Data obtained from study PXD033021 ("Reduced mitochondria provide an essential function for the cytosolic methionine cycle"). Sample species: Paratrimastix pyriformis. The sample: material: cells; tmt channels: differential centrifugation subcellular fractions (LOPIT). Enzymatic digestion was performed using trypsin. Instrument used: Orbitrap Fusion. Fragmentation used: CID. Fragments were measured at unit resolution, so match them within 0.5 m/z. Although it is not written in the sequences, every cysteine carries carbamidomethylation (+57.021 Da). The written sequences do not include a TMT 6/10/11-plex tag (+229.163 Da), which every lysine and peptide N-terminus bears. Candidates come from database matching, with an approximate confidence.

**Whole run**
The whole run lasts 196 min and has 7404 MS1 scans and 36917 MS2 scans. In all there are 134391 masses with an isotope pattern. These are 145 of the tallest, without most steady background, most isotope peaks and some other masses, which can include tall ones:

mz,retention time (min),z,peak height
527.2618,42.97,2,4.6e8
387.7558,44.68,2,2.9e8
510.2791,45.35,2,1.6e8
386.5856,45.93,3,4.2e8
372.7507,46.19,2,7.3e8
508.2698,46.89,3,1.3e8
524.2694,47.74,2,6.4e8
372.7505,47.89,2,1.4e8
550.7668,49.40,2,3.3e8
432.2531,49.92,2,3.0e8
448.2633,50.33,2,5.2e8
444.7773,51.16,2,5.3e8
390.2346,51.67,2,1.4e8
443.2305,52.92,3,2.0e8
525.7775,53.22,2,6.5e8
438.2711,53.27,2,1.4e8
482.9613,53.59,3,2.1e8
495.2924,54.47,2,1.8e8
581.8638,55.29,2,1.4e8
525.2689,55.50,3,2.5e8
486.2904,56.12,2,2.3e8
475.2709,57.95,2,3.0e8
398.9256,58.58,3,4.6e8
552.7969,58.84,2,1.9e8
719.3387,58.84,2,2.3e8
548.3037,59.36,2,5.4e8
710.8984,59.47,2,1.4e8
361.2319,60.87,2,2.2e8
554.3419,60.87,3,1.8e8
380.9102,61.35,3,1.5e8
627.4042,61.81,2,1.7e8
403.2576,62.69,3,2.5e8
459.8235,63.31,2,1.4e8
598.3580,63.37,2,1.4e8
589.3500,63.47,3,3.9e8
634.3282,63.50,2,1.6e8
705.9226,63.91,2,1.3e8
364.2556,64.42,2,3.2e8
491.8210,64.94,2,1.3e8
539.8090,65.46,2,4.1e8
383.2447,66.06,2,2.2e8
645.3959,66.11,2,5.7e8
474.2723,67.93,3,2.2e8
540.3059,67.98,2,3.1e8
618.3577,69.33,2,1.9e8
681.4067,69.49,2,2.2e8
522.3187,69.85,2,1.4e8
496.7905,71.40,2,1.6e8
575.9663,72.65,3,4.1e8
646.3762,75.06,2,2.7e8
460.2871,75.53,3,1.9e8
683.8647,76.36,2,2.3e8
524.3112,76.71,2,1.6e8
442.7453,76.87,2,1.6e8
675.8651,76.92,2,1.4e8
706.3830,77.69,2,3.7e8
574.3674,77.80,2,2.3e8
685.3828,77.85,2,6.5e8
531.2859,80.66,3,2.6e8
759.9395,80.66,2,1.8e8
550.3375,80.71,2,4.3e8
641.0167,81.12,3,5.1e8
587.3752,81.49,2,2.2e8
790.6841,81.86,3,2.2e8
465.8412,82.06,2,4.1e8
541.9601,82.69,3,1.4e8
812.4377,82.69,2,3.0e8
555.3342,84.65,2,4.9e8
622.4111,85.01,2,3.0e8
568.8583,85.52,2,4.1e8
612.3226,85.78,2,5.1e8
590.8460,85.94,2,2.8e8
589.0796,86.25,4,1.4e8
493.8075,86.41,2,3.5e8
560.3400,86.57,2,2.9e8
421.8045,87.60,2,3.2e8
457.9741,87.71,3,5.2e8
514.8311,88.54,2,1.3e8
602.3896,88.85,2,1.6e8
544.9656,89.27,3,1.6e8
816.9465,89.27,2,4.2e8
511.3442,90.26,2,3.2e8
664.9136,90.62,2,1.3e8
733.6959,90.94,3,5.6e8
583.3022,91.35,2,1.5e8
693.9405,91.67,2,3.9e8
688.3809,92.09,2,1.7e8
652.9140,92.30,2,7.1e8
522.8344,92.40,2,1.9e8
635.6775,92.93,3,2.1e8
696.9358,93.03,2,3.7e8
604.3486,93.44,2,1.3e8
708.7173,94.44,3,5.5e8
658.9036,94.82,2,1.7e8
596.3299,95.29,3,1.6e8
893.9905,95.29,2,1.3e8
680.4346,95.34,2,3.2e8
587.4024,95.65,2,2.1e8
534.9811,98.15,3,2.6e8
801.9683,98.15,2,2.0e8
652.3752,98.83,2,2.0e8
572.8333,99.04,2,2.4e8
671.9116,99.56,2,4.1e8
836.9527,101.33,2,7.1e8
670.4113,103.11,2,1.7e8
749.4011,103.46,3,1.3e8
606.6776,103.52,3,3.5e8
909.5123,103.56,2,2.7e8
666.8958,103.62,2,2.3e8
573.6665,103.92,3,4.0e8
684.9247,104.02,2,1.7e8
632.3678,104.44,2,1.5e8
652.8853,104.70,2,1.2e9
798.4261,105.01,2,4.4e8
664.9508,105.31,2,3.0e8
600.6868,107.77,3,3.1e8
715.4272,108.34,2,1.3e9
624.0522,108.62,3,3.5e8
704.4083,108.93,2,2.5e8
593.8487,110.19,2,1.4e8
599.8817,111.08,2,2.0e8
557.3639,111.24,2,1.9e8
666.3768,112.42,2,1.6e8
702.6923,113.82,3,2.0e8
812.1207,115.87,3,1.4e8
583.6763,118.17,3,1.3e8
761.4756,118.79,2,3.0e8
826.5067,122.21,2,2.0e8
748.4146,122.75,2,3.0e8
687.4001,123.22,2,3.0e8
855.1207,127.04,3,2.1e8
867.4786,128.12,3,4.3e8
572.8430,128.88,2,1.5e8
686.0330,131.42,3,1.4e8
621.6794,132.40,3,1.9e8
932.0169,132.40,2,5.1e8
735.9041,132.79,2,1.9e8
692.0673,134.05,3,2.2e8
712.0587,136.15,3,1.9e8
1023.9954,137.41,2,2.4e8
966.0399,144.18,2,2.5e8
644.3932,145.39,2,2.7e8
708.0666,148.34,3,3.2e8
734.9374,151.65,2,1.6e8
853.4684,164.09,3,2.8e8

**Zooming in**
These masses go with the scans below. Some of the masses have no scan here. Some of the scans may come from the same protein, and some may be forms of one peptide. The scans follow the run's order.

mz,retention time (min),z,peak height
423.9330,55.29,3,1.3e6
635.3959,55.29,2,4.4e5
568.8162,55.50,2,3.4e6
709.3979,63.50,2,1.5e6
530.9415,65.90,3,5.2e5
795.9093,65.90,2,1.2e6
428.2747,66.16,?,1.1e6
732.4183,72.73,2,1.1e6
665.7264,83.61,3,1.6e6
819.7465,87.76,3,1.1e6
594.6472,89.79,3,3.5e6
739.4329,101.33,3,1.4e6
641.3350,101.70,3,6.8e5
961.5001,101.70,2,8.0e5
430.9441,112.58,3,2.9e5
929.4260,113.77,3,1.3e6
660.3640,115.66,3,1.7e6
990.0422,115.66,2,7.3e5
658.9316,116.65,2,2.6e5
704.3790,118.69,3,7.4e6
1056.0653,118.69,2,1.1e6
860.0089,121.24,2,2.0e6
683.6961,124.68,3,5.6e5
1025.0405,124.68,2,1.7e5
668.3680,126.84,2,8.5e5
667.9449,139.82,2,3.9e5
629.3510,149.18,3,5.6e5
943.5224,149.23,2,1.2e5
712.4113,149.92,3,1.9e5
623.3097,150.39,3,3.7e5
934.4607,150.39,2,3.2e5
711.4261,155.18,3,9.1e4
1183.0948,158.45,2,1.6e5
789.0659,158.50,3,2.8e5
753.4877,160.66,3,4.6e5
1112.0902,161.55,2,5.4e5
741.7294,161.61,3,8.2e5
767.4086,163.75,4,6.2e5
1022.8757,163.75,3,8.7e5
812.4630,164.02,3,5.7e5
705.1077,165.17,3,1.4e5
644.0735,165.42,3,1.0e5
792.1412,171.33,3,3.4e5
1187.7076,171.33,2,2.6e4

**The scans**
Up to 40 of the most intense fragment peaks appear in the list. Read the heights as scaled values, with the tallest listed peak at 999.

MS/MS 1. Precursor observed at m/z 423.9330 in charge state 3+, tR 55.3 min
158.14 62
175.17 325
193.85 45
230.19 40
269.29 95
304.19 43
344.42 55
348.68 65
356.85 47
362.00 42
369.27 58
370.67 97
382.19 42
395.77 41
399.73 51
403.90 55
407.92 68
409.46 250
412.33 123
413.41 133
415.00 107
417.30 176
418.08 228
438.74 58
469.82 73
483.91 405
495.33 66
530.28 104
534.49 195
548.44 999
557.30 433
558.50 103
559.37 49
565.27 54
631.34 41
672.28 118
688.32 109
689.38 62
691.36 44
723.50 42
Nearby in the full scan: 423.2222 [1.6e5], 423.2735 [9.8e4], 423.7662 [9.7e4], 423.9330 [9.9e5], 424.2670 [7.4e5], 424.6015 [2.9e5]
Peak identities: 175.17 y1; 304.19 y2; 417.30 y3; 530.28 y4; 631.34 y5; 688.32 y6; 370.67 b5^2; 483.91 b7^2; 548.44 b8^2; 158.14 y1-NH3; 565.27 b3-NH3; 418.08 prec-H2O^3; 689.38 y6 isotope
Ranked matches: {"RPVGTILER": "confident"}
Source protein: Trafficking protein particle complex subunit (PAPYR_1562, A0ABQ8URW5)

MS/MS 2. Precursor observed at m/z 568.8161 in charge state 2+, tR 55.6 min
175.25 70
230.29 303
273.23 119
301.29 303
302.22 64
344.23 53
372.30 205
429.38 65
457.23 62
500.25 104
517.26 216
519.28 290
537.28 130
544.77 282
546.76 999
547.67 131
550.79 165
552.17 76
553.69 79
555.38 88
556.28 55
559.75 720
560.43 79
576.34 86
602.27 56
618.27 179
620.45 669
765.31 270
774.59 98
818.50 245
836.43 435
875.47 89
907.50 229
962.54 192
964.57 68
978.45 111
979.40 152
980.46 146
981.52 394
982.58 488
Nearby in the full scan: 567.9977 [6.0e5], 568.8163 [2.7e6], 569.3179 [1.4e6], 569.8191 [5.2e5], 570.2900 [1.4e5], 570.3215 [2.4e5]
Peak identities: 175.25 y1; 517.26 y5; 618.27 y6; 765.31 y7; 836.43 y8; 301.29 b1; 372.30 b2; 519.28 b3; 620.45 b4; 818.50 b6; 875.47 b7; 962.54 b8; 500.25 y5-NH3; 602.27 b4-H2O; 273.23 a1; 344.23 a2; 559.75 prec-H2O^2
Ranked matches: {"AAFTPTGSR": "confident"}
Source protein: E3 ubiquitin-protein ligase listerin (PAPYR_2249, A0ABQ8UU07)

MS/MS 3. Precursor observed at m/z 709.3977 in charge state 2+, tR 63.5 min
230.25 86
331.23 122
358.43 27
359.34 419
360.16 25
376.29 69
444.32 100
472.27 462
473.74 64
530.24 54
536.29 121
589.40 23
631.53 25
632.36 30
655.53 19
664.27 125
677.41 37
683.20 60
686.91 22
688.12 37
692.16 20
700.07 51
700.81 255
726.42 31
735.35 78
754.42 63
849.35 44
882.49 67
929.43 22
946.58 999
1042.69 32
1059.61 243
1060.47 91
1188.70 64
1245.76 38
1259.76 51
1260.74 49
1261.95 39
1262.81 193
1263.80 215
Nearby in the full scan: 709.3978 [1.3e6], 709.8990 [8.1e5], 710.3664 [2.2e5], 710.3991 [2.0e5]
Peak identities: 376.29 y1; 536.29 y2; 664.27 y3; 735.35 y4; 849.35 y5; 946.58 y6; 473.74 y6^2; 1059.61 y7; 530.24 y7^2; 359.34 b1; 472.27 b2; 754.42 b5; 882.49 b6; 929.43 y6-NH3; 331.23 a1; 444.32 a2; 726.42 a5; 360.16 b1 isotope; 1060.47 y7 isotope
Ranked matches: {"ELPNAQCK": "confident"}
Source protein: E3 ubiquitin-protein ligase listerin (PAPYR_2249, A0ABQ8UU07)

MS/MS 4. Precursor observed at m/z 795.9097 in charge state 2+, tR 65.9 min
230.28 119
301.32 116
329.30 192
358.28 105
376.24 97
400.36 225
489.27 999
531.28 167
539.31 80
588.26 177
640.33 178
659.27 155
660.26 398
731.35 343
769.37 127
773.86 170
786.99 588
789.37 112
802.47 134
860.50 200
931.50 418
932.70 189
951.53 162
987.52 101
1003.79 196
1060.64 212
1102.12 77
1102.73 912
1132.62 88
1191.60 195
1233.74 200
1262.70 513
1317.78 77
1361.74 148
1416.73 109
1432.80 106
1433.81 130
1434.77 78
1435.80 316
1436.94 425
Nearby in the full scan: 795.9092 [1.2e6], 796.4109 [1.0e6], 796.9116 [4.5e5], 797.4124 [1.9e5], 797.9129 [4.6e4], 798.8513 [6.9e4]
Peak identities: 489.27 y5; 789.37 y8; 860.50 y9; 931.50 y10; 1060.64 y11; 1191.60 y12; 1262.70 y13; 329.30 b1; 400.36 b2; 531.28 b3; 660.26 b4; 731.35 b5; 802.47 b6; 987.52 b8; 1102.73 b9; 1317.78 b12; 1416.73 b13; 301.32 a1; 786.99 prec-H2O^2
Ranked matches: {"VAMEAAGQDGSAVR": "confident"}
Source protein: E3 ubiquitin-protein ligase listerin (PAPYR_2249, A0ABQ8UU07)

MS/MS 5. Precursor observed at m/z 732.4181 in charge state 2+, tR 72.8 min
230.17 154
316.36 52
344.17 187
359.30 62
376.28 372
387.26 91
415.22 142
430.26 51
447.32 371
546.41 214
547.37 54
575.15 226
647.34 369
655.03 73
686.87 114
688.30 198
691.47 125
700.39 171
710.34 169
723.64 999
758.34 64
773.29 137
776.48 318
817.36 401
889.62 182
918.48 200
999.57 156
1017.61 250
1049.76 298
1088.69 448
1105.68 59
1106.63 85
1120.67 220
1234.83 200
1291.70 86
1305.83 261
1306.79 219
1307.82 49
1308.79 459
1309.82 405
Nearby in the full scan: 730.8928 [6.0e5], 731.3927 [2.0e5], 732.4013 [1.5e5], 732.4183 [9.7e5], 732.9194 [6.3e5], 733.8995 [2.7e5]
Peak identities: 376.28 y1; 447.32 y2; 546.41 y3; 647.34 y4; 776.48 y5; 889.62 y6; 1049.76 y7; 1120.67 y8; 344.17 b1; 415.22 b2; 575.15 b3; 688.30 b4; 817.36 b5; 918.48 b6; 1017.61 b7; 1088.69 b8; 359.30 y1-NH3; 430.26 y2-NH3; 758.34 y5-H2O; 999.57 b7-H2O; 316.36 a1; 387.26 a2; 723.64 prec-H2O^2
Ranked matches: {"NACLETVAK": "confident"}
Source protein: peptidylprolyl isomerase (PAPYR_4128, A0ABQ8USL5)

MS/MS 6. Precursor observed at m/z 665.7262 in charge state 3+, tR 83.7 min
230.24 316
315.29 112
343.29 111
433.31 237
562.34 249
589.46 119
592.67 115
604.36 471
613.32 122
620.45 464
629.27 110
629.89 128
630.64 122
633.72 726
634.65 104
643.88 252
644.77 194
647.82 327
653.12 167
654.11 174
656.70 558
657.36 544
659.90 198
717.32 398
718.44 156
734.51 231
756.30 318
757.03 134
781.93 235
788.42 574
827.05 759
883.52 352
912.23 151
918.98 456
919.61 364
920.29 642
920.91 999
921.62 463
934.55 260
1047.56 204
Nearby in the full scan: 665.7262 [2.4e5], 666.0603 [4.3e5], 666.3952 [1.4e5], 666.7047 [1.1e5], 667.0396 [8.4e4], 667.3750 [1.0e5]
Peak identities: 433.31 y2; 562.34 y3; 788.42 y5; 620.45 y9^2; 734.51 y11^2; 827.05 y13^2; 343.29 b1; 657.36 b4; 756.30 b5; 604.36 b9^2; 653.12 b10^2; 717.32 b11^2; 781.93 b12^2; 934.55 b7-H2O; 643.88 b10-H2O^2; 315.29 a1; 659.90 prec-H2O^3
Ranked matches: {"LGQQ(deam)VPVVRPEEGK": "leaning", "LGQ(deam)QVPVVRPEEGK": "doubtful"}
Localization is not certain.
Source protein: peptidylprolyl isomerase (PAPYR_4128, A0ABQ8USL5)

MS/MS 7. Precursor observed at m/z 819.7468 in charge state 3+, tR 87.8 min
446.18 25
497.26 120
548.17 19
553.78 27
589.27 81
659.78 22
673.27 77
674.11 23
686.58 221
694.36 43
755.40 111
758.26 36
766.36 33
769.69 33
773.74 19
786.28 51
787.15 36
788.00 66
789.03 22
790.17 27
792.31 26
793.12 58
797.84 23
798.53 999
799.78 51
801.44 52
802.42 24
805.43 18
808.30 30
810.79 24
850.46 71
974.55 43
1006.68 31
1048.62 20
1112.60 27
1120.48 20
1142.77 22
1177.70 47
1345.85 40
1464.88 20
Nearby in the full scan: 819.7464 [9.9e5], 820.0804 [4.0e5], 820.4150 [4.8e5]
Peak identities: 758.26 y6; 1112.60 y9; 1464.88 y13; 1006.68 y17^2; 446.18 b2; 497.26 b6^2; 1177.70 b8; 589.27 b8^2; 1345.85 b10
Ranked matches: {"SEFREDLAPAPEQPPEM(ox)LR": "fairly confident"}
Source protein: Uncharacterized protein (PAPYR_4327, A0ABQ8UK46)

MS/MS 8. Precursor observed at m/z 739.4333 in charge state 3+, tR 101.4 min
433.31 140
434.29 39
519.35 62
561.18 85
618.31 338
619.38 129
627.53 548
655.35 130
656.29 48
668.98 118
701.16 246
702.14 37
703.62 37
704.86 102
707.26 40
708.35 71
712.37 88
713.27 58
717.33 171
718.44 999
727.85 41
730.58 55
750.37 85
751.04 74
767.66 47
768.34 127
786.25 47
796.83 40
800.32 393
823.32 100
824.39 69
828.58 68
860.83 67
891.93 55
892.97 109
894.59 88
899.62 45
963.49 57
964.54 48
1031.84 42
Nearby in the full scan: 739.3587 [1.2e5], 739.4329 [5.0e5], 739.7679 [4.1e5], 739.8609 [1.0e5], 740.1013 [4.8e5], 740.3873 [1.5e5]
Peak identities: 433.31 y2; 561.18 y3; 618.31 y4; 717.33 y5; 963.49 y7; 519.35 b8^2; 627.53 b10^2; 701.16 b11^2; 750.37 b12^2; 800.32 b13^2; 828.58 b14^2; 892.97 b15^2; 655.35 a4; 712.37 a5; 434.29 y2 isotope; 619.38 y4 isotope
Ranked matches: {"RLPSGLAITDM(ox)VVGQGK": "confident"}
Source protein: peptidylprolyl isomerase (PAPYR_4128, A0ABQ8USL5)

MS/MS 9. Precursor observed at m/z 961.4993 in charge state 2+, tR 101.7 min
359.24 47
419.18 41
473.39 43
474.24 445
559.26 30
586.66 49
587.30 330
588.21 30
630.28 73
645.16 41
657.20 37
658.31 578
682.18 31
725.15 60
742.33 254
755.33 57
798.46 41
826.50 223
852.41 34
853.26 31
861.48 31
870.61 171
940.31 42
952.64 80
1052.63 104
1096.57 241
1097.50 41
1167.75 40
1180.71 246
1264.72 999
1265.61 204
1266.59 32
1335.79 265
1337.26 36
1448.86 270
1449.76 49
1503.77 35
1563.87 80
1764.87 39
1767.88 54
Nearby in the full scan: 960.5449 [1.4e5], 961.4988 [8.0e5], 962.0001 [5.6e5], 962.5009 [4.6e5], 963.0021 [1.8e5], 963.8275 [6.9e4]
Peak identities: 419.18 y3; 645.16 y5; 742.33 y6; 870.61 y7; 1096.57 y9; 1167.75 y10; 1264.72 y11; 1335.79 y12; 1448.86 y13; 725.15 y13^2; 1563.87 y14; 359.24 b1; 474.24 b2; 587.30 b3; 658.31 b4; 755.33 b5; 826.50 b6; 1052.63 b8; 1180.71 b9; 1503.77 b12; 852.41 y7-H2O; 559.26 a3; 630.28 a4; 798.46 a6; 952.64 prec-H2O^2; 588.21 b3 isotope; 1097.50 y9 isotope; 1265.61 y11 isotope; 1449.76 y13 isotope
Ranked matches: {"EDLAPAPEQPPEMLR": "confident"}
Source protein: Uncharacterized protein (PAPYR_4327, A0ABQ8UK46)

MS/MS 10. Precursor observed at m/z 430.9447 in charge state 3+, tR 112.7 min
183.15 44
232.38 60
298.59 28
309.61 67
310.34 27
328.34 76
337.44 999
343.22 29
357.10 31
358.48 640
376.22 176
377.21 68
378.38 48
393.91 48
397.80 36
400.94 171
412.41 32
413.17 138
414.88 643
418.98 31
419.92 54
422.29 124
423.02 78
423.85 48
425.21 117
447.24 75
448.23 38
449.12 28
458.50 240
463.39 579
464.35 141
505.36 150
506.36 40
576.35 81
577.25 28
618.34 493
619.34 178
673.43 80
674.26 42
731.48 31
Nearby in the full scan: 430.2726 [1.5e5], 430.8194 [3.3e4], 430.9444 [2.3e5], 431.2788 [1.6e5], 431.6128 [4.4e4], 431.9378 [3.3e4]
Peak identities: 376.22 y1; 463.39 y2; 576.35 y3; 673.43 y4; 337.44 y4^2; 393.91 y5^2; 505.36 b2; 618.34 b3; 358.48 b4^2; 414.88 b5^2; 458.50 b6^2; 425.21 prec-H2O^3; 464.35 y2 isotope; 506.36 b2 isotope; 577.25 y3 isotope; 619.34 b3 isotope; 674.26 y4 isotope
Ranked matches: {"FQLPISK": "confident"}
Source protein: F-actin-capping protein subunit alpha (PAPYR_4139, A0ABQ8UKL0)

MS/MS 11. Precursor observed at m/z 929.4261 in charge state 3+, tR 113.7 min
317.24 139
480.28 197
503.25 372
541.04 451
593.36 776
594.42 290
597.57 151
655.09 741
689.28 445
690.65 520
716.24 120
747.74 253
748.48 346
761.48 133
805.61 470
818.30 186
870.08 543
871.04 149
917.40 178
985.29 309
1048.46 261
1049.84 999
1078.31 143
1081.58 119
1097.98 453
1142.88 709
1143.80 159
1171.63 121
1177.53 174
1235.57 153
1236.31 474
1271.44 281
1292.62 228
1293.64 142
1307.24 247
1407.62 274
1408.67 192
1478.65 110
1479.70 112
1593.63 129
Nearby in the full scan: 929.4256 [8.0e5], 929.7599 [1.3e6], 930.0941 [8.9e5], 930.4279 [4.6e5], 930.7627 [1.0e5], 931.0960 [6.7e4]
Peak identities: 317.24 y3; 503.25 y5; 689.28 y7; 818.30 y8; 1048.46 y10; 1177.53 y11; 1292.62 y12; 1407.62 y13; 1478.65 y14; 1593.63 y15; 480.28 b2; 593.36 b3; 761.48 b5; 541.04 b8^2; 597.57 b9^2; 655.09 b10^2; 747.74 b12^2; 805.61 b13^2; 870.08 b14^2; 1049.84 b17^2; 1078.31 b18^2; 1142.88 b19^2; 1235.57 b21^2; 1271.44 b22^2; 690.65 b11^2 or b4; 985.29 b16^2 or y18^2; 594.42 b3 isotope; 1293.64 y12 isotope; 1408.67 y13 isotope; 1479.70 y14 isotope
Ranked matches: {"HLLPAGFDLDADDEDDEGEGEAAR": "confident"}
Source protein: E3 ubiquitin-protein ligase listerin (PAPYR_2249, A0ABQ8UU07)

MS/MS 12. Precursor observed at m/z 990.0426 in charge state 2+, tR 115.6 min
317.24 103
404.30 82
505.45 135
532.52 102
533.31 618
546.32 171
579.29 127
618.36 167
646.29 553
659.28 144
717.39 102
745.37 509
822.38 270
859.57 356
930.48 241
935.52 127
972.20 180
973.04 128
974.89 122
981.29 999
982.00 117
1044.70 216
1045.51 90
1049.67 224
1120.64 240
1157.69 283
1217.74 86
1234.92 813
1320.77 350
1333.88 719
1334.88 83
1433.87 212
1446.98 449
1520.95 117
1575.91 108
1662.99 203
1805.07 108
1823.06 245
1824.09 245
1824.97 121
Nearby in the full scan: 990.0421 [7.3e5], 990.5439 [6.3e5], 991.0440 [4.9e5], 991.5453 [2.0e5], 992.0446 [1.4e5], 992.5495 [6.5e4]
Peak identities: 546.32 y5; 659.28 y6; 822.38 y7; 935.52 y8; 1049.67 y9; 1120.64 y10; 1234.92 y11; 1333.88 y12; 1446.98 y13; 1575.91 y14; 1662.99 y15; 317.24 b1; 404.30 b2; 533.31 b3; 646.29 b4; 745.37 b5; 859.57 b6; 930.48 b7; 1044.70 b8; 1157.69 b9; 1320.77 b10; 1433.87 b11; 1520.95 b12; 1805.07 b15; 1217.74 y11-NH3; 505.45 a3; 717.39 a5; 981.29 prec-H2O^2; 982.00 prec-NH3^2; 1045.51 b8 isotope; 1334.88 y12 isotope
Ranked matches: {"SSEIVNANLYISGLNR": "confident"}
Source protein: CRE-EXC-7 protein (PAPYR_4709, A0ABQ8UJL3)

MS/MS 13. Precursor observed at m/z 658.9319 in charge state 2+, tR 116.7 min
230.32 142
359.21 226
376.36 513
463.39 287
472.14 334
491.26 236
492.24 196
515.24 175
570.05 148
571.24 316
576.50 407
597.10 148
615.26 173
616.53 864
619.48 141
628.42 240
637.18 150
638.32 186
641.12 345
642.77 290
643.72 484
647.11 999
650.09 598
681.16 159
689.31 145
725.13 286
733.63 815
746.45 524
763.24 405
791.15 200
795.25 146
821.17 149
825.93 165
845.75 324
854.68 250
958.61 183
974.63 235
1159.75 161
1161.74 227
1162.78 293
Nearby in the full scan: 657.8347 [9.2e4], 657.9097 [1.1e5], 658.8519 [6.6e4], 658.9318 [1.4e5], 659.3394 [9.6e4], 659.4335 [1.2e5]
Peak identities: 376.36 y1; 463.39 y2; 576.50 y3; 689.31 y4; 746.45 y5; 845.75 y6; 958.61 y7; 359.21 b1; 472.14 b2; 571.24 b3; 628.42 b4; 854.68 b6; 650.09 prec-H2O^2
Ranked matches: {"ELVGLLSK": "confident"}
Source protein: Uncharacterized protein (PAPYR_8463, A0ABQ8UER3)

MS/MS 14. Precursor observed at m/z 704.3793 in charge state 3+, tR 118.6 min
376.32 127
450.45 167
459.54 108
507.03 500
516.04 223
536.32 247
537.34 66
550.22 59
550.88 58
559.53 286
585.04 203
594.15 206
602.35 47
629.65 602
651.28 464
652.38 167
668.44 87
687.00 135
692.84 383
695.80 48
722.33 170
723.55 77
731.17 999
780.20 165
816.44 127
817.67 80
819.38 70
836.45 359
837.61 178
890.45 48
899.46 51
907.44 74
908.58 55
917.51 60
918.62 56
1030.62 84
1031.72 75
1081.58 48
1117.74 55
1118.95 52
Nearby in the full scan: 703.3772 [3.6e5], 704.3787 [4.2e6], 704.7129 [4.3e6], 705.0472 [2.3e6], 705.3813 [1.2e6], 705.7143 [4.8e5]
Peak identities: 376.32 y1; 536.32 y2; 651.28 y3; 722.33 y4; 836.45 y5; 907.44 y6; 1081.58 y8; 602.35 b3; 816.44 b5; 917.51 b6; 1030.62 b7; 516.04 b7^2; 1117.74 b8; 559.53 b8^2; 731.17 b12^2; 819.38 y5-NH3; 890.45 y6-NH3; 899.46 b6-H2O; 507.03 b7-H2O^2; 629.65 b10-H2O^2; 537.34 y2 isotope; 652.38 y3 isotope; 837.61 y5 isotope; 908.58 y6 isotope
Ranked matches: {"SVWTITLSSANADCK": "confident"}
Source protein: F-actin-capping protein subunit alpha (PAPYR_4139, A0ABQ8UKL0)

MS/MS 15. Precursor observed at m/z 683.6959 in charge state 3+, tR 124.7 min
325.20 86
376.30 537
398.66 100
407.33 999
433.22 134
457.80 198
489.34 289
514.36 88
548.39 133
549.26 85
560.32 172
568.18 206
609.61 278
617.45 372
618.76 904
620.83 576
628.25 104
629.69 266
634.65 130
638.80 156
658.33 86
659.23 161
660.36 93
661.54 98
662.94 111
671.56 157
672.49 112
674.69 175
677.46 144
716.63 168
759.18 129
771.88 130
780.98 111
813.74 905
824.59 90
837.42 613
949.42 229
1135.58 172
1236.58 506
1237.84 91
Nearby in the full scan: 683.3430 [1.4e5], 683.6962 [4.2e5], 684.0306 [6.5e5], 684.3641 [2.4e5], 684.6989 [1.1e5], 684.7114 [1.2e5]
Peak identities: 376.30 y1; 489.34 y2; 617.45 y3; 813.74 y5; 407.33 y5^2; 457.80 y6^2; 949.42 b6; 1135.58 b7; 568.18 b7^2; 1236.58 b8; 618.76 b8^2; 780.98 b11^2; 837.42 b12^2; 658.33 b9-H2O^2; 771.88 b11-H2O^2; 716.63 y4 or b10^2
Ranked matches: {"SCDLDEWTPVQLK": "confident"}
Source protein: Adp-ribosylation factor gtpase-activating protein agd8 (PAPYR_10432, A0ABQ8U608)

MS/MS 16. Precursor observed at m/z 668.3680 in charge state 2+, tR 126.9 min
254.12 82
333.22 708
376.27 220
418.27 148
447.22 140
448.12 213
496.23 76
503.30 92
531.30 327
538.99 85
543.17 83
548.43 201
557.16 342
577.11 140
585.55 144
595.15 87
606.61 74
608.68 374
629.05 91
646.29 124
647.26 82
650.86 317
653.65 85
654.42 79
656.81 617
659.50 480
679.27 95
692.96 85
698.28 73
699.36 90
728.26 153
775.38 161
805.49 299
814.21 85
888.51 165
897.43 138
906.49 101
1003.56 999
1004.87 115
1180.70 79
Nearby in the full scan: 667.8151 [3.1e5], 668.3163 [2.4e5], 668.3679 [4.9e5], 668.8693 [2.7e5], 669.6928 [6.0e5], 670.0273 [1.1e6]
Peak identities: 333.22 y3; 448.12 y4; 805.49 y7; 418.27 b2; 531.30 b3; 775.38 b5; 888.51 b6; 1003.56 b7; 503.30 a3; 659.50 prec-H2O^2
Ranked matches: {"GMLPFLN(deam)GTR": "confident"}
Source protein: G-patch domain protein (PAPYR_7847, A0ABQ8UC12)

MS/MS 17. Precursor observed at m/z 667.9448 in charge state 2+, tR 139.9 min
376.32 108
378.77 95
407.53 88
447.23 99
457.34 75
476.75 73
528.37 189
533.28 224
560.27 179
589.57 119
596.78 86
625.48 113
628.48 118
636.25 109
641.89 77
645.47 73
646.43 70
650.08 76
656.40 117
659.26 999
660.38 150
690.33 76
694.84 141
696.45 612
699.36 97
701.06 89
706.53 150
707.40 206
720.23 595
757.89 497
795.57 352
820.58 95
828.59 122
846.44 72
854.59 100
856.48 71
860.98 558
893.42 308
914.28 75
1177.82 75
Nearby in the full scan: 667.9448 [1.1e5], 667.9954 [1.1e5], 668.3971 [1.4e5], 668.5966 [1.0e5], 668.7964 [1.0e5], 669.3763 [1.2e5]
Peak identities: 376.32 y1; 636.25 y3; 707.40 y4; 820.58 y5; 628.48 b4; 699.36 b5; 846.44 b6; 690.33 y4-NH3; 828.59 b6-H2O; 659.26 prec-H2O^2
Ranked matches: {"ATLLAFLK": "confident"}
Source protein: Sphingolipid transporter (PAPYR_5723, A0ABQ8UJC6)

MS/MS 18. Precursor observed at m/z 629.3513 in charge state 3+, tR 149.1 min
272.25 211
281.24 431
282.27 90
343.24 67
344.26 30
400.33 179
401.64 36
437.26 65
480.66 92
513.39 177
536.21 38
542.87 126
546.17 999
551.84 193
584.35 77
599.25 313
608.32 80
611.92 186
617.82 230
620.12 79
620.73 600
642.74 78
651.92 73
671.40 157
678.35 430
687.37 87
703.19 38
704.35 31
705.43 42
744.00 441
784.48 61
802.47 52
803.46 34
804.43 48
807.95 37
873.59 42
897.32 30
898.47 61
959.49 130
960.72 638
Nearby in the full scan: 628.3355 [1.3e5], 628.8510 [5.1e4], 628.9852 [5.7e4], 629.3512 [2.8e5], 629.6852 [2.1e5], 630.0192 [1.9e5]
Peak identities: 272.25 y2; 513.39 y4; 584.35 y5; 671.40 y6; 802.47 b6; 873.59 b7; 551.84 b9^2; 608.32 b10^2; 651.92 b11^2; 687.37 b12^2; 807.95 b14^2; 599.25 b10-H2O^2; 678.35 b12-H2O^2; 400.33 y3 or b2; 542.87 y10^2 or b9-H2O^2; 744.00 y14^2 or b13^2; 803.46 b6 isotope
Ranked matches: {"AVGDMVAQTLSALQPR": "confident"}
Source protein: E3 ubiquitin-protein ligase listerin (PAPYR_2249, A0ABQ8UU07)

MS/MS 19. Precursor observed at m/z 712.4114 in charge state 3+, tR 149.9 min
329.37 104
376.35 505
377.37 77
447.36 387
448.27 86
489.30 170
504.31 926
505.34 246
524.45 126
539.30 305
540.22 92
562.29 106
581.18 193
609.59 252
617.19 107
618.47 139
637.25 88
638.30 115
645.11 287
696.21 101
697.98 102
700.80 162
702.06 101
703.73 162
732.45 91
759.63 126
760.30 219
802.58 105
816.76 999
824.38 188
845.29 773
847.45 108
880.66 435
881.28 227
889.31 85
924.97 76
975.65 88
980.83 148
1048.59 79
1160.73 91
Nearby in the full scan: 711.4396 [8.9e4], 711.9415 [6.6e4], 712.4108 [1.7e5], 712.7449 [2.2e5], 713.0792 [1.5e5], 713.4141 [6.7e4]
Peak identities: 376.35 y1; 447.36 y2; 504.31 y3; 617.19 y4; 732.45 y5; 847.45 y6; 975.65 y8; 329.37 b1; 539.30 b3; 524.45 b7^2; 1160.73 b8; 581.18 b8^2; 645.11 b10^2; 760.30 b12^2; 816.76 b13^2; 845.29 b14^2; 880.66 b15^2; 609.59 b9^2 or y10-H2O^2; 618.47 y10^2 or b4-H2O; 377.37 y1 isotope; 448.27 y2 isotope; 505.34 y3 isotope; 540.22 b3 isotope
Ranked matches: {"VPIPTYFLGADDIGAK": "confident"}
Source protein: G-patch domain protein (PAPYR_7847, A0ABQ8UC12)

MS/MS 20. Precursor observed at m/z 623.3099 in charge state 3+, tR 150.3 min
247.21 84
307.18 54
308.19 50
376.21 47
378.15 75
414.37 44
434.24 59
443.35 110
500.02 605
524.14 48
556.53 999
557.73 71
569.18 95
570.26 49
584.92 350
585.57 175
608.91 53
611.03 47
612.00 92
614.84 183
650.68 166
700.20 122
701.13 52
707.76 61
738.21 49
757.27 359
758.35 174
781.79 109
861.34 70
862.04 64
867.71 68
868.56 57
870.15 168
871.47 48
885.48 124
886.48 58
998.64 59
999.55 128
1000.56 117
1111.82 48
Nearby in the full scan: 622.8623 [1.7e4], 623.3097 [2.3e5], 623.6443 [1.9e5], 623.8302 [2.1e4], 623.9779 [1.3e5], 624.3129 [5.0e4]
Peak identities: 307.18 y2; 569.18 y4; 700.20 y5; 757.27 y6; 414.37 b2; 885.48 b7; 443.35 b7^2; 998.64 b8; 500.02 b8^2; 556.53 b9^2; 584.92 b10^2; 650.68 b11^2; 707.76 b12^2; 781.79 b13^2; 861.34 b14^2; 434.24 b7-H2O^2; 701.13 y5 isotope; 758.35 y6 isotope; 886.48 b7 isotope
Ranked matches: {"ALPASSEIIGMDFCQ": "confident"}
Source protein: 2-methoxy-6-polyprenyl-1,4-benzoquinol methylase, mitochondrial (PAPYR_10010, A0ABQ8U9K7)

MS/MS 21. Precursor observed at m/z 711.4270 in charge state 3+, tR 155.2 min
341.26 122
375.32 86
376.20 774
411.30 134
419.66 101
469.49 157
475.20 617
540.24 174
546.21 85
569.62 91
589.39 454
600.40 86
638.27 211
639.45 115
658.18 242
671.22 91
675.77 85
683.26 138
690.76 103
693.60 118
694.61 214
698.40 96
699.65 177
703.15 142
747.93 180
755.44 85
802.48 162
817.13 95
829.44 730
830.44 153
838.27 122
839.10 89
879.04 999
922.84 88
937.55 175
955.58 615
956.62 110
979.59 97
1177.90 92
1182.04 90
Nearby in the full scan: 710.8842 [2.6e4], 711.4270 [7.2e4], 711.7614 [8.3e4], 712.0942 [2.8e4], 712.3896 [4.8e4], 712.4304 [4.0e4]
Peak identities: 376.20 y1; 475.20 y2; 638.27 y3; 419.66 y5^2; 589.39 y8^2; 755.44 b5; 955.58 b7; 683.26 b11^2; 747.93 b12^2; 829.44 b13^2; 879.04 b14^2; 639.45 y3 isotope; 956.62 b7 isotope
Ranked matches: {"EILAVTVPEIAEYVK": "fairly confident"}
Source protein: Uncharacterized protein (PAPYR_842, A0ABQ8UVW7)

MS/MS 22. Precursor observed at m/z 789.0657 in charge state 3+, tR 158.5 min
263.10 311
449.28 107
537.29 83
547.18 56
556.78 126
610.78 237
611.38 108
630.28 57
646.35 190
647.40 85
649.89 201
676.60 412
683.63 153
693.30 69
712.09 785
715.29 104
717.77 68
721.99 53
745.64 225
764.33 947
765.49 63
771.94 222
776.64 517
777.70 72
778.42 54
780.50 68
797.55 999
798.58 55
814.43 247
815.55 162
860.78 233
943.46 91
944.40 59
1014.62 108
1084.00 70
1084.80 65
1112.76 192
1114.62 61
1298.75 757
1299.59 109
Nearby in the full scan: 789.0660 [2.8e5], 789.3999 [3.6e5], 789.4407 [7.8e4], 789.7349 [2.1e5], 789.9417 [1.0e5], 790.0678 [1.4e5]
Peak identities: 646.35 y6; 814.43 y8; 943.46 y9; 1014.62 y10; 610.78 b10^2; 676.60 b11^2; 712.09 b12^2; 776.64 b13^2; 860.78 b15^2; 778.42 a6; 647.40 y6 isotope; 815.55 y8 isotope; 944.40 y9 isotope
Ranked matches: {"SSSEVSATLEMAEPAPFAQAL": "fairly confident"}
Source protein: F-actin-capping protein subunit alpha (PAPYR_4139, A0ABQ8UKL0)

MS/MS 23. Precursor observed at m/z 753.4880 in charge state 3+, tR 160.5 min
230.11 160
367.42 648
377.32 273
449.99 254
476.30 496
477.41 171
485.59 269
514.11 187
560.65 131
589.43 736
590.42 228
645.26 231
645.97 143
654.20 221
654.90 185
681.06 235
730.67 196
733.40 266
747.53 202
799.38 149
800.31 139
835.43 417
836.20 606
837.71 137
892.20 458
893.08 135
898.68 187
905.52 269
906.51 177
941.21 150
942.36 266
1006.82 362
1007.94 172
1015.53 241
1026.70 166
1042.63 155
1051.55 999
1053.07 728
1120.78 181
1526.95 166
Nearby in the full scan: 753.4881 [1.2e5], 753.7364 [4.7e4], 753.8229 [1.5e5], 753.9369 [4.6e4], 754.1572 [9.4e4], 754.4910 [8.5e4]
Peak identities: 367.42 y2^2; 905.52 y4; 1006.82 y5; 560.65 y6^2; 645.26 y8^2; 681.06 y9^2; 730.67 y10^2; 835.43 y12^2; 892.20 y13^2; 377.32 b1; 476.30 b2; 589.43 b3; 898.68 b6; 449.99 b6^2; 485.59 b7^2; 1026.70 b8; 514.11 b8^2; 942.36 b14^2; 747.53 prec-H2O^3; 477.41 b2 isotope; 590.42 b3 isotope; 906.51 y4 isotope; 1007.94 y5 isotope
Ranked matches: {"FVLPLVAGLLTGDKK": "confident"}
Source protein: 2-methoxy-6-polyprenyl-1,4-benzoquinol methylase, mitochondrial (PAPYR_10010, A0ABQ8U9K7)

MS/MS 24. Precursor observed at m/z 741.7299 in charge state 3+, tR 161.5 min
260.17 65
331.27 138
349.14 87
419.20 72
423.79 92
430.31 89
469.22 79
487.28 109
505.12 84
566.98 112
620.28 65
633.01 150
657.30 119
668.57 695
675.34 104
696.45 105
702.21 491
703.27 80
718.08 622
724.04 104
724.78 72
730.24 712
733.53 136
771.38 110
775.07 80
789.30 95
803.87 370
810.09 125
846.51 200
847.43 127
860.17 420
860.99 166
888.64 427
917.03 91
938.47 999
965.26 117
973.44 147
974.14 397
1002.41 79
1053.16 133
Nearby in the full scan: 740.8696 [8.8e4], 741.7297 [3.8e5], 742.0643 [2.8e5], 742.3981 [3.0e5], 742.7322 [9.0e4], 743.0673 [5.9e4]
Peak identities: 349.14 y4; 505.12 y6; 675.34 y8; 789.30 y9; 620.28 b3; 733.53 b4; 846.51 b5; 633.01 b9^2; 668.57 b10^2; 718.08 b11^2; 775.07 b12^2; 803.87 b13^2; 860.17 b14^2; 938.47 b16^2; 973.44 b17^2; 260.17 y3-H2O; 331.27 y4-H2O; 430.31 y5-H2O; 487.28 y6-H2O; 771.38 y9-H2O; 888.64 y10 or b15^2; 847.43 b5 isotope
Ranked matches: {"LNYLLSSEDAVNGLGVAGTT": "fairly confident"}
Source protein: peptidylprolyl isomerase (PAPYR_4128, A0ABQ8USL5)

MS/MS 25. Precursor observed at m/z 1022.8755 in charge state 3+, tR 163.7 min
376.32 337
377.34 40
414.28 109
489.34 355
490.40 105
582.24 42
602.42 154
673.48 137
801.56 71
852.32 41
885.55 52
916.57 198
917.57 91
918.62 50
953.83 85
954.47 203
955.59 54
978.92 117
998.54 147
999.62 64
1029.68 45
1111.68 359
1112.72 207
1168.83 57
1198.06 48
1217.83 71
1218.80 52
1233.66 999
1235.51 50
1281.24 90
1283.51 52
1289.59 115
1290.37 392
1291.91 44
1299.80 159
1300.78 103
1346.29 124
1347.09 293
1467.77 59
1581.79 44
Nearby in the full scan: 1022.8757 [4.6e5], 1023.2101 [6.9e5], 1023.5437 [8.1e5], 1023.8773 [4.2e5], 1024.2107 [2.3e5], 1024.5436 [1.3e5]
Against scan 20, the neutral mass is about 1198.70 Da heavier. Recurring here: scan 20's b2, b7 and b8.
Peak identities: 376.32 y1; 489.34 y2; 602.42 y3; 673.48 y4; 801.56 y5; 916.57 y6; 1029.68 y7; 1217.83 y9; 978.92 y15^2; 414.28 b2; 582.24 b4; 885.55 b7; 998.54 b8; 1111.68 b9; 1168.83 b10; 1299.80 b11; 953.83 b16^2; 1198.06 b20^2; 1289.59 b22^2; 1346.29 b23^2; 377.34 y1 isotope; 490.40 y2 isotope; 917.57 y6 isotope; 999.62 b8 isotope; 1112.72 b9 isotope; 1218.80 y9 isotope; 1300.78 b11 isotope
Ranked matches: {"ALPASSEIIGMDFCQGMLDQAIIK": "confident"}
Source protein: 2-methoxy-6-polyprenyl-1,4-benzoquinol methylase, mitochondrial (PAPYR_10010, A0ABQ8U9K7)

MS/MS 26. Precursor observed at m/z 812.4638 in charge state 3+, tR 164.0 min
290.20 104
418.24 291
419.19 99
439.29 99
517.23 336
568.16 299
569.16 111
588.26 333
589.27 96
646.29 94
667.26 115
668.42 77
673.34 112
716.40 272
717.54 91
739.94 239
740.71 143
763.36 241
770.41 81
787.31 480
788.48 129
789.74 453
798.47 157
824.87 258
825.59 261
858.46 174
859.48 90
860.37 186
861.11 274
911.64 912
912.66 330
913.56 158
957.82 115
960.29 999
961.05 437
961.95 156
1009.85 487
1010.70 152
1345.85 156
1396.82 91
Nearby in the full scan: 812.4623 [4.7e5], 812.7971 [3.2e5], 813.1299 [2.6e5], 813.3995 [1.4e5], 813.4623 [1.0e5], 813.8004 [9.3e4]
Peak identities: 290.20 y2; 418.24 y3; 517.23 y4; 588.26 y5; 716.40 y6; 787.31 y7; 858.46 y8; 763.36 y14^2; 798.47 b6; 911.64 b7; 739.94 b12^2; 789.74 b13^2; 824.87 b14^2; 860.37 b15^2; 960.29 b17^2; 1009.85 b18^2; 770.41 y7-NH3; 419.19 y3 isotope; 589.27 y5 isotope; 717.54 y6 isotope; 788.48 y7 isotope; 859.48 y8 isotope; 912.66 b7 isotope
Ranked matches: {"AISPSLIPLDLEVAAQAVQDR": "confident"}
Source protein: E3 ubiquitin-protein ligase listerin (PAPYR_2249, A0ABQ8UU07)

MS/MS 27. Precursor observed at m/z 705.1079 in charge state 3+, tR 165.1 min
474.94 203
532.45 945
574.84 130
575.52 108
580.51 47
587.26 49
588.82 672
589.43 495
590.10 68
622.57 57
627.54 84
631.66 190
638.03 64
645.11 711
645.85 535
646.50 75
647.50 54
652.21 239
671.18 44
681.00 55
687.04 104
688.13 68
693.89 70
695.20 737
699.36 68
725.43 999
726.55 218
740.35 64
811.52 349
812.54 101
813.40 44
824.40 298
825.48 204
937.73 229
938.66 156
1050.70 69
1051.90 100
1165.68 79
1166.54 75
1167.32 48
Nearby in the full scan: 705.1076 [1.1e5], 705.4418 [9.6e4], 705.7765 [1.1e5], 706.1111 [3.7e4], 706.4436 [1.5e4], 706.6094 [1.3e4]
Peak identities: 725.43 y6; 824.40 y7; 937.73 y8; 1050.70 y9; 1165.68 y10; 652.21 y11^2; 627.54 b4; 740.35 b5; 811.52 b6; 474.94 b7^2; 532.45 b8^2; 588.82 b9^2; 645.11 b10^2; 695.20 b11^2; 574.84 y10-NH3^2 or y10-H2O^2; 699.36 prec-H2O^3; 726.55 y6 isotope; 812.54 b6 isotope; 825.48 y7 isotope; 938.66 y8 isotope
Ranked matches: {"VLGQLAHDLLVPLLVQR": "confident"}
Source protein: E3 ubiquitin-protein ligase listerin (PAPYR_2249, A0ABQ8UU07)

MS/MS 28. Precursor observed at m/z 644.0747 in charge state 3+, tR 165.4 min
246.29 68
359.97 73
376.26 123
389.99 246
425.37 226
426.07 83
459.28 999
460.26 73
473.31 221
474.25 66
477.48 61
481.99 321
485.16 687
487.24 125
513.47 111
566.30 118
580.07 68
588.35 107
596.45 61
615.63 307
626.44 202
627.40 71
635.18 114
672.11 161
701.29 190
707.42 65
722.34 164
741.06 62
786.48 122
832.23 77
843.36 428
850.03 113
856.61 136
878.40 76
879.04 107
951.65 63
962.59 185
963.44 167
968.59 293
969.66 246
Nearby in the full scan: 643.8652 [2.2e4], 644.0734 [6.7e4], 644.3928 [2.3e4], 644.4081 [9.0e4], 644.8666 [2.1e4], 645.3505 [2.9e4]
Peak identities: 246.29 y2; 487.24 y4; 588.35 y5; 701.29 y6; 968.59 y9; 513.47 b3; 707.42 b5; 389.99 b6^2; 425.37 b7^2; 962.59 b8; 481.99 b8^2; 566.30 b10^2; 615.63 b11^2; 672.11 b12^2; 722.34 b13^2; 786.48 b14^2; 843.36 b15^2; 879.04 b16^2; 485.16 y9^2 or a3
Ranked matches: {"GLLPPAALPAVLTQLAR": "confident"}
Source protein: E3 ubiquitin-protein ligase listerin (PAPYR_2249, A0ABQ8UU07)

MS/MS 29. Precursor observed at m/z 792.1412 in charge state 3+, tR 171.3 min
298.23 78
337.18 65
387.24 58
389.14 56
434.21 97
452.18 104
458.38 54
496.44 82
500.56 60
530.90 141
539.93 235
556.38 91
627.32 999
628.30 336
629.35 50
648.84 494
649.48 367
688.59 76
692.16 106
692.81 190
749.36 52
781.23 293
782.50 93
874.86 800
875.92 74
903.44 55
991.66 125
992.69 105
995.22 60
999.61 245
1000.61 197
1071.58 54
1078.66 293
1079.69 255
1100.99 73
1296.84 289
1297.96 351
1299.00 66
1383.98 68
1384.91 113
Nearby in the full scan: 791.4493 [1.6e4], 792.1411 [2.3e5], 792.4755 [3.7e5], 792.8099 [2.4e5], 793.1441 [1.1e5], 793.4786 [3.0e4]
Peak identities: 387.24 y3; 458.38 y4; 999.61 y9; 500.56 y9^2; 1296.84 y12; 648.84 y12^2; 1383.98 y13; 692.81 y13^2; 749.36 y14^2; 874.86 y17^2; 556.38 b4; 627.32 b5; 991.66 b9; 496.44 b9^2; 1078.66 b10; 539.93 b10^2; 688.59 b13^2; 1100.99 b21^2; 628.30 b5 isotope; 1000.61 y9 isotope; 1079.69 b10 isotope
Ranked matches: {"ALAAAPGPISPEAPLFALALVR": "fairly confident"}
Source protein: E3 ubiquitin-protein ligase listerin (PAPYR_2249, A0ABQ8UU07)

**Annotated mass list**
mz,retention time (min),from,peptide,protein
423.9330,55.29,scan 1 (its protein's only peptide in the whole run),RPVGTILER,Trafficking protein particle complex subunit (A0ABQ8URW5) (rests on one peptide)
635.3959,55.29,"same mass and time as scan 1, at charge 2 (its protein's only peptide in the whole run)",RPVGTILER,Trafficking protein particle complex subunit (A0ABQ8URW5) (rests on one peptide)
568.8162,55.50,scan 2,AAFTPTGSR,E3 ubiquitin-protein ligase listerin (A0ABQ8UU07)
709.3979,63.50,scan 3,ELPNAQCK,E3 ubiquitin-protein ligase listerin (A0ABQ8UU07)
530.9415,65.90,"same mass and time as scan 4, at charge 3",VAMEAAGQDGSAVR,E3 ubiquitin-protein ligase listerin (A0ABQ8UU07)
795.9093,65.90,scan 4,VAMEAAGQDGSAVR,E3 ubiquitin-protein ligase listerin (A0ABQ8UU07)
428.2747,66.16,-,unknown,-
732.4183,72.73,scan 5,NACLETVAK,peptidylprolyl isomerase (A0ABQ8USL5)
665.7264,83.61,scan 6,LGQQ(deam)VPVVRPEEGK (site uncertain),peptidylprolyl isomerase (A0ABQ8USL5)
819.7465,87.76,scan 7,SEFREDLAPAPEQPPEM(ox)LR,Uncharacterized protein (A0ABQ8UK46)
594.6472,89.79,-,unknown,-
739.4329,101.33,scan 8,RLPSGLAITDM(ox)VVGQGK,peptidylprolyl isomerase (A0ABQ8USL5)
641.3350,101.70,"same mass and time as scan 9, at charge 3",EDLAPAPEQPPEMLR,Uncharacterized protein (A0ABQ8UK46)
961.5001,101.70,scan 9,EDLAPAPEQPPEMLR,Uncharacterized protein (A0ABQ8UK46)
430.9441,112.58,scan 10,FQLPISK,F-actin-capping protein subunit alpha (A0ABQ8UKL0)
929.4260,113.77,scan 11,HLLPAGFDLDADDEDDEGEGEAAR,E3 ubiquitin-protein ligase listerin (A0ABQ8UU07)
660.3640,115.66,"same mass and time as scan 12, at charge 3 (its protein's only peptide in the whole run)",SSEIVNANLYISGLNR,CRE-EXC-7 protein (A0ABQ8UJL3) (rests on one peptide)
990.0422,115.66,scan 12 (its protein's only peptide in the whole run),SSEIVNANLYISGLNR,CRE-EXC-7 protein (A0ABQ8UJL3) (rests on one peptide)
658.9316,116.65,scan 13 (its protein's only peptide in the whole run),ELVGLLSK,Uncharacterized protein (A0ABQ8UER3) (rests on one peptide)
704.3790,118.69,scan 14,SVWTITLSSANADCK,F-actin-capping protein subunit alpha (A0ABQ8UKL0)
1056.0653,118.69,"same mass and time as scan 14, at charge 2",SVWTITLSSANADCK,F-actin-capping protein subunit alpha (A0ABQ8UKL0)
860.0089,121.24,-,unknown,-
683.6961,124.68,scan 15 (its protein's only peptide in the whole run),SCDLDEWTPVQLK,Adp-ribosylation factor gtpase-activating protein agd8 (A0ABQ8U608) (rests on one peptide)
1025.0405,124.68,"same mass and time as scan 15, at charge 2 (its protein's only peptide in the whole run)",SCDLDEWTPVQLK,Adp-ribosylation factor gtpase-activating protein agd8 (A0ABQ8U608) (rests on one peptide)
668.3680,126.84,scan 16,GMLPFLN(deam)GTR,G-patch domain protein (A0ABQ8UC12)
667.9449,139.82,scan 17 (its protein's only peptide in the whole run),ATLLAFLK,Sphingolipid transporter (A0ABQ8UJC6) (rests on one peptide)
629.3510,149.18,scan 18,AVGDMVAQTLSALQPR,E3 ubiquitin-protein ligase listerin (A0ABQ8UU07)
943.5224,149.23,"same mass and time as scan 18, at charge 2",AVGDMVAQTLSALQPR,E3 ubiquitin-protein ligase listerin (A0ABQ8UU07)
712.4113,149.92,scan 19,VPIPTYFLGADDIGAK,G-patch domain protein (A0ABQ8UC12)
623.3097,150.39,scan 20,ALPASSEIIGMDFCQ,"2-methoxy-6-polyprenyl-1,4-benzoquinol methylase, mitochondrial (A0ABQ8U9K7)"
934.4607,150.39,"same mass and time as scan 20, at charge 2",ALPASSEIIGMDFCQ,"2-methoxy-6-polyprenyl-1,4-benzoquinol methylase, mitochondrial (A0ABQ8U9K7)"
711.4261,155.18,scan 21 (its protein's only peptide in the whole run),EILAVTVPEIAEYVK,Uncharacterized protein (A0ABQ8UVW7) (rests on one peptide)
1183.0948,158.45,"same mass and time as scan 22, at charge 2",SSSEVSATLEMAEPAPFAQAL,F-actin-capping protein subunit alpha (A0ABQ8UKL0)
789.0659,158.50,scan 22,SSSEVSATLEMAEPAPFAQAL,F-actin-capping protein subunit alpha (A0ABQ8UKL0)
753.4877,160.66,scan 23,FVLPLVAGLLTGDKK,"2-methoxy-6-polyprenyl-1,4-benzoquinol methylase, mitochondrial (A0ABQ8U9K7)"
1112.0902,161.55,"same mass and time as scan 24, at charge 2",LNYLLSSEDAVNGLGVAGTT,peptidylprolyl isomerase (A0ABQ8USL5)
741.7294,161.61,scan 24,LNYLLSSEDAVNGLGVAGTT,peptidylprolyl isomerase (A0ABQ8USL5)
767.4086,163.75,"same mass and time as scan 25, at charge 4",ALPASSEIIGMDFCQGMLDQAIIK,"2-methoxy-6-polyprenyl-1,4-benzoquinol methylase, mitochondrial (A0ABQ8U9K7)"
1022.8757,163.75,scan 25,ALPASSEIIGMDFCQGMLDQAIIK,"2-methoxy-6-polyprenyl-1,4-benzoquinol methylase, mitochondrial (A0ABQ8U9K7)"
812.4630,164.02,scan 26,AISPSLIPLDLEVAAQAVQDR,E3 ubiquitin-protein ligase listerin (A0ABQ8UU07)
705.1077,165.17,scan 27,VLGQLAHDLLVPLLVQR,E3 ubiquitin-protein ligase listerin (A0ABQ8UU07)
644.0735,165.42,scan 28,GLLPPAALPAVLTQLAR,E3 ubiquitin-protein ligase listerin (A0ABQ8UU07)
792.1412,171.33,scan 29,ALAAAPGPISPEAPLFALALVR,E3 ubiquitin-protein ligase listerin (A0ABQ8UU07)
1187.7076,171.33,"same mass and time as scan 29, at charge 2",ALAAAPGPISPEAPLFALALVR,E3 ubiquitin-protein ligase listerin (A0ABQ8UU07)

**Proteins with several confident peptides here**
- Scans 2, 3, 4, 11, 18, 26, 27, 28 and 29: 9 peptides of E3 ubiquitin-protein ligase listerin (PAPYR_2249, A0ABQ8UU07). These scans cover residues 49-64, 72-88, 312-325, 965-981, 1067-1088, 1127-1150, 1365-1373, 1425-1445 and 1552-1559 of its 1740 residues.
- Scans 5, 6, 8 and 24: 4 peptides of peptidylprolyl isomerase (PAPYR_4128, A0ABQ8USL5). These scans cover residues 277-285, 316-335, 360-373 and 553-569 of its 656 residues.
- Scans 7 and 9: 2 peptides of Uncharacterized protein (PAPYR_4327, A0ABQ8UK46). These scans cover residues 260-278 of its 278 residues.
- Scans 10, 14 and 22: 3 peptides of F-actin-capping protein subunit alpha (PAPYR_4139, A0ABQ8UKL0). These scans cover residues 171-185, 204-224 and 256-262 of its 283 residues.
- Scans 16 and 19: 2 peptides of G-patch domain protein (PAPYR_7847, A0ABQ8UC12). These scans cover residues 1755-1764 and 1766-1781 of its 2407 residues.
- Scans 20, 23 and 25: 3 peptides of 2-methoxy-6-polyprenyl-1,4-benzoquinol methylase, mitochondrial (PAPYR_10010, A0ABQ8U9K7). These scans cover residues 136-159 and 244-258 of its 305 residues.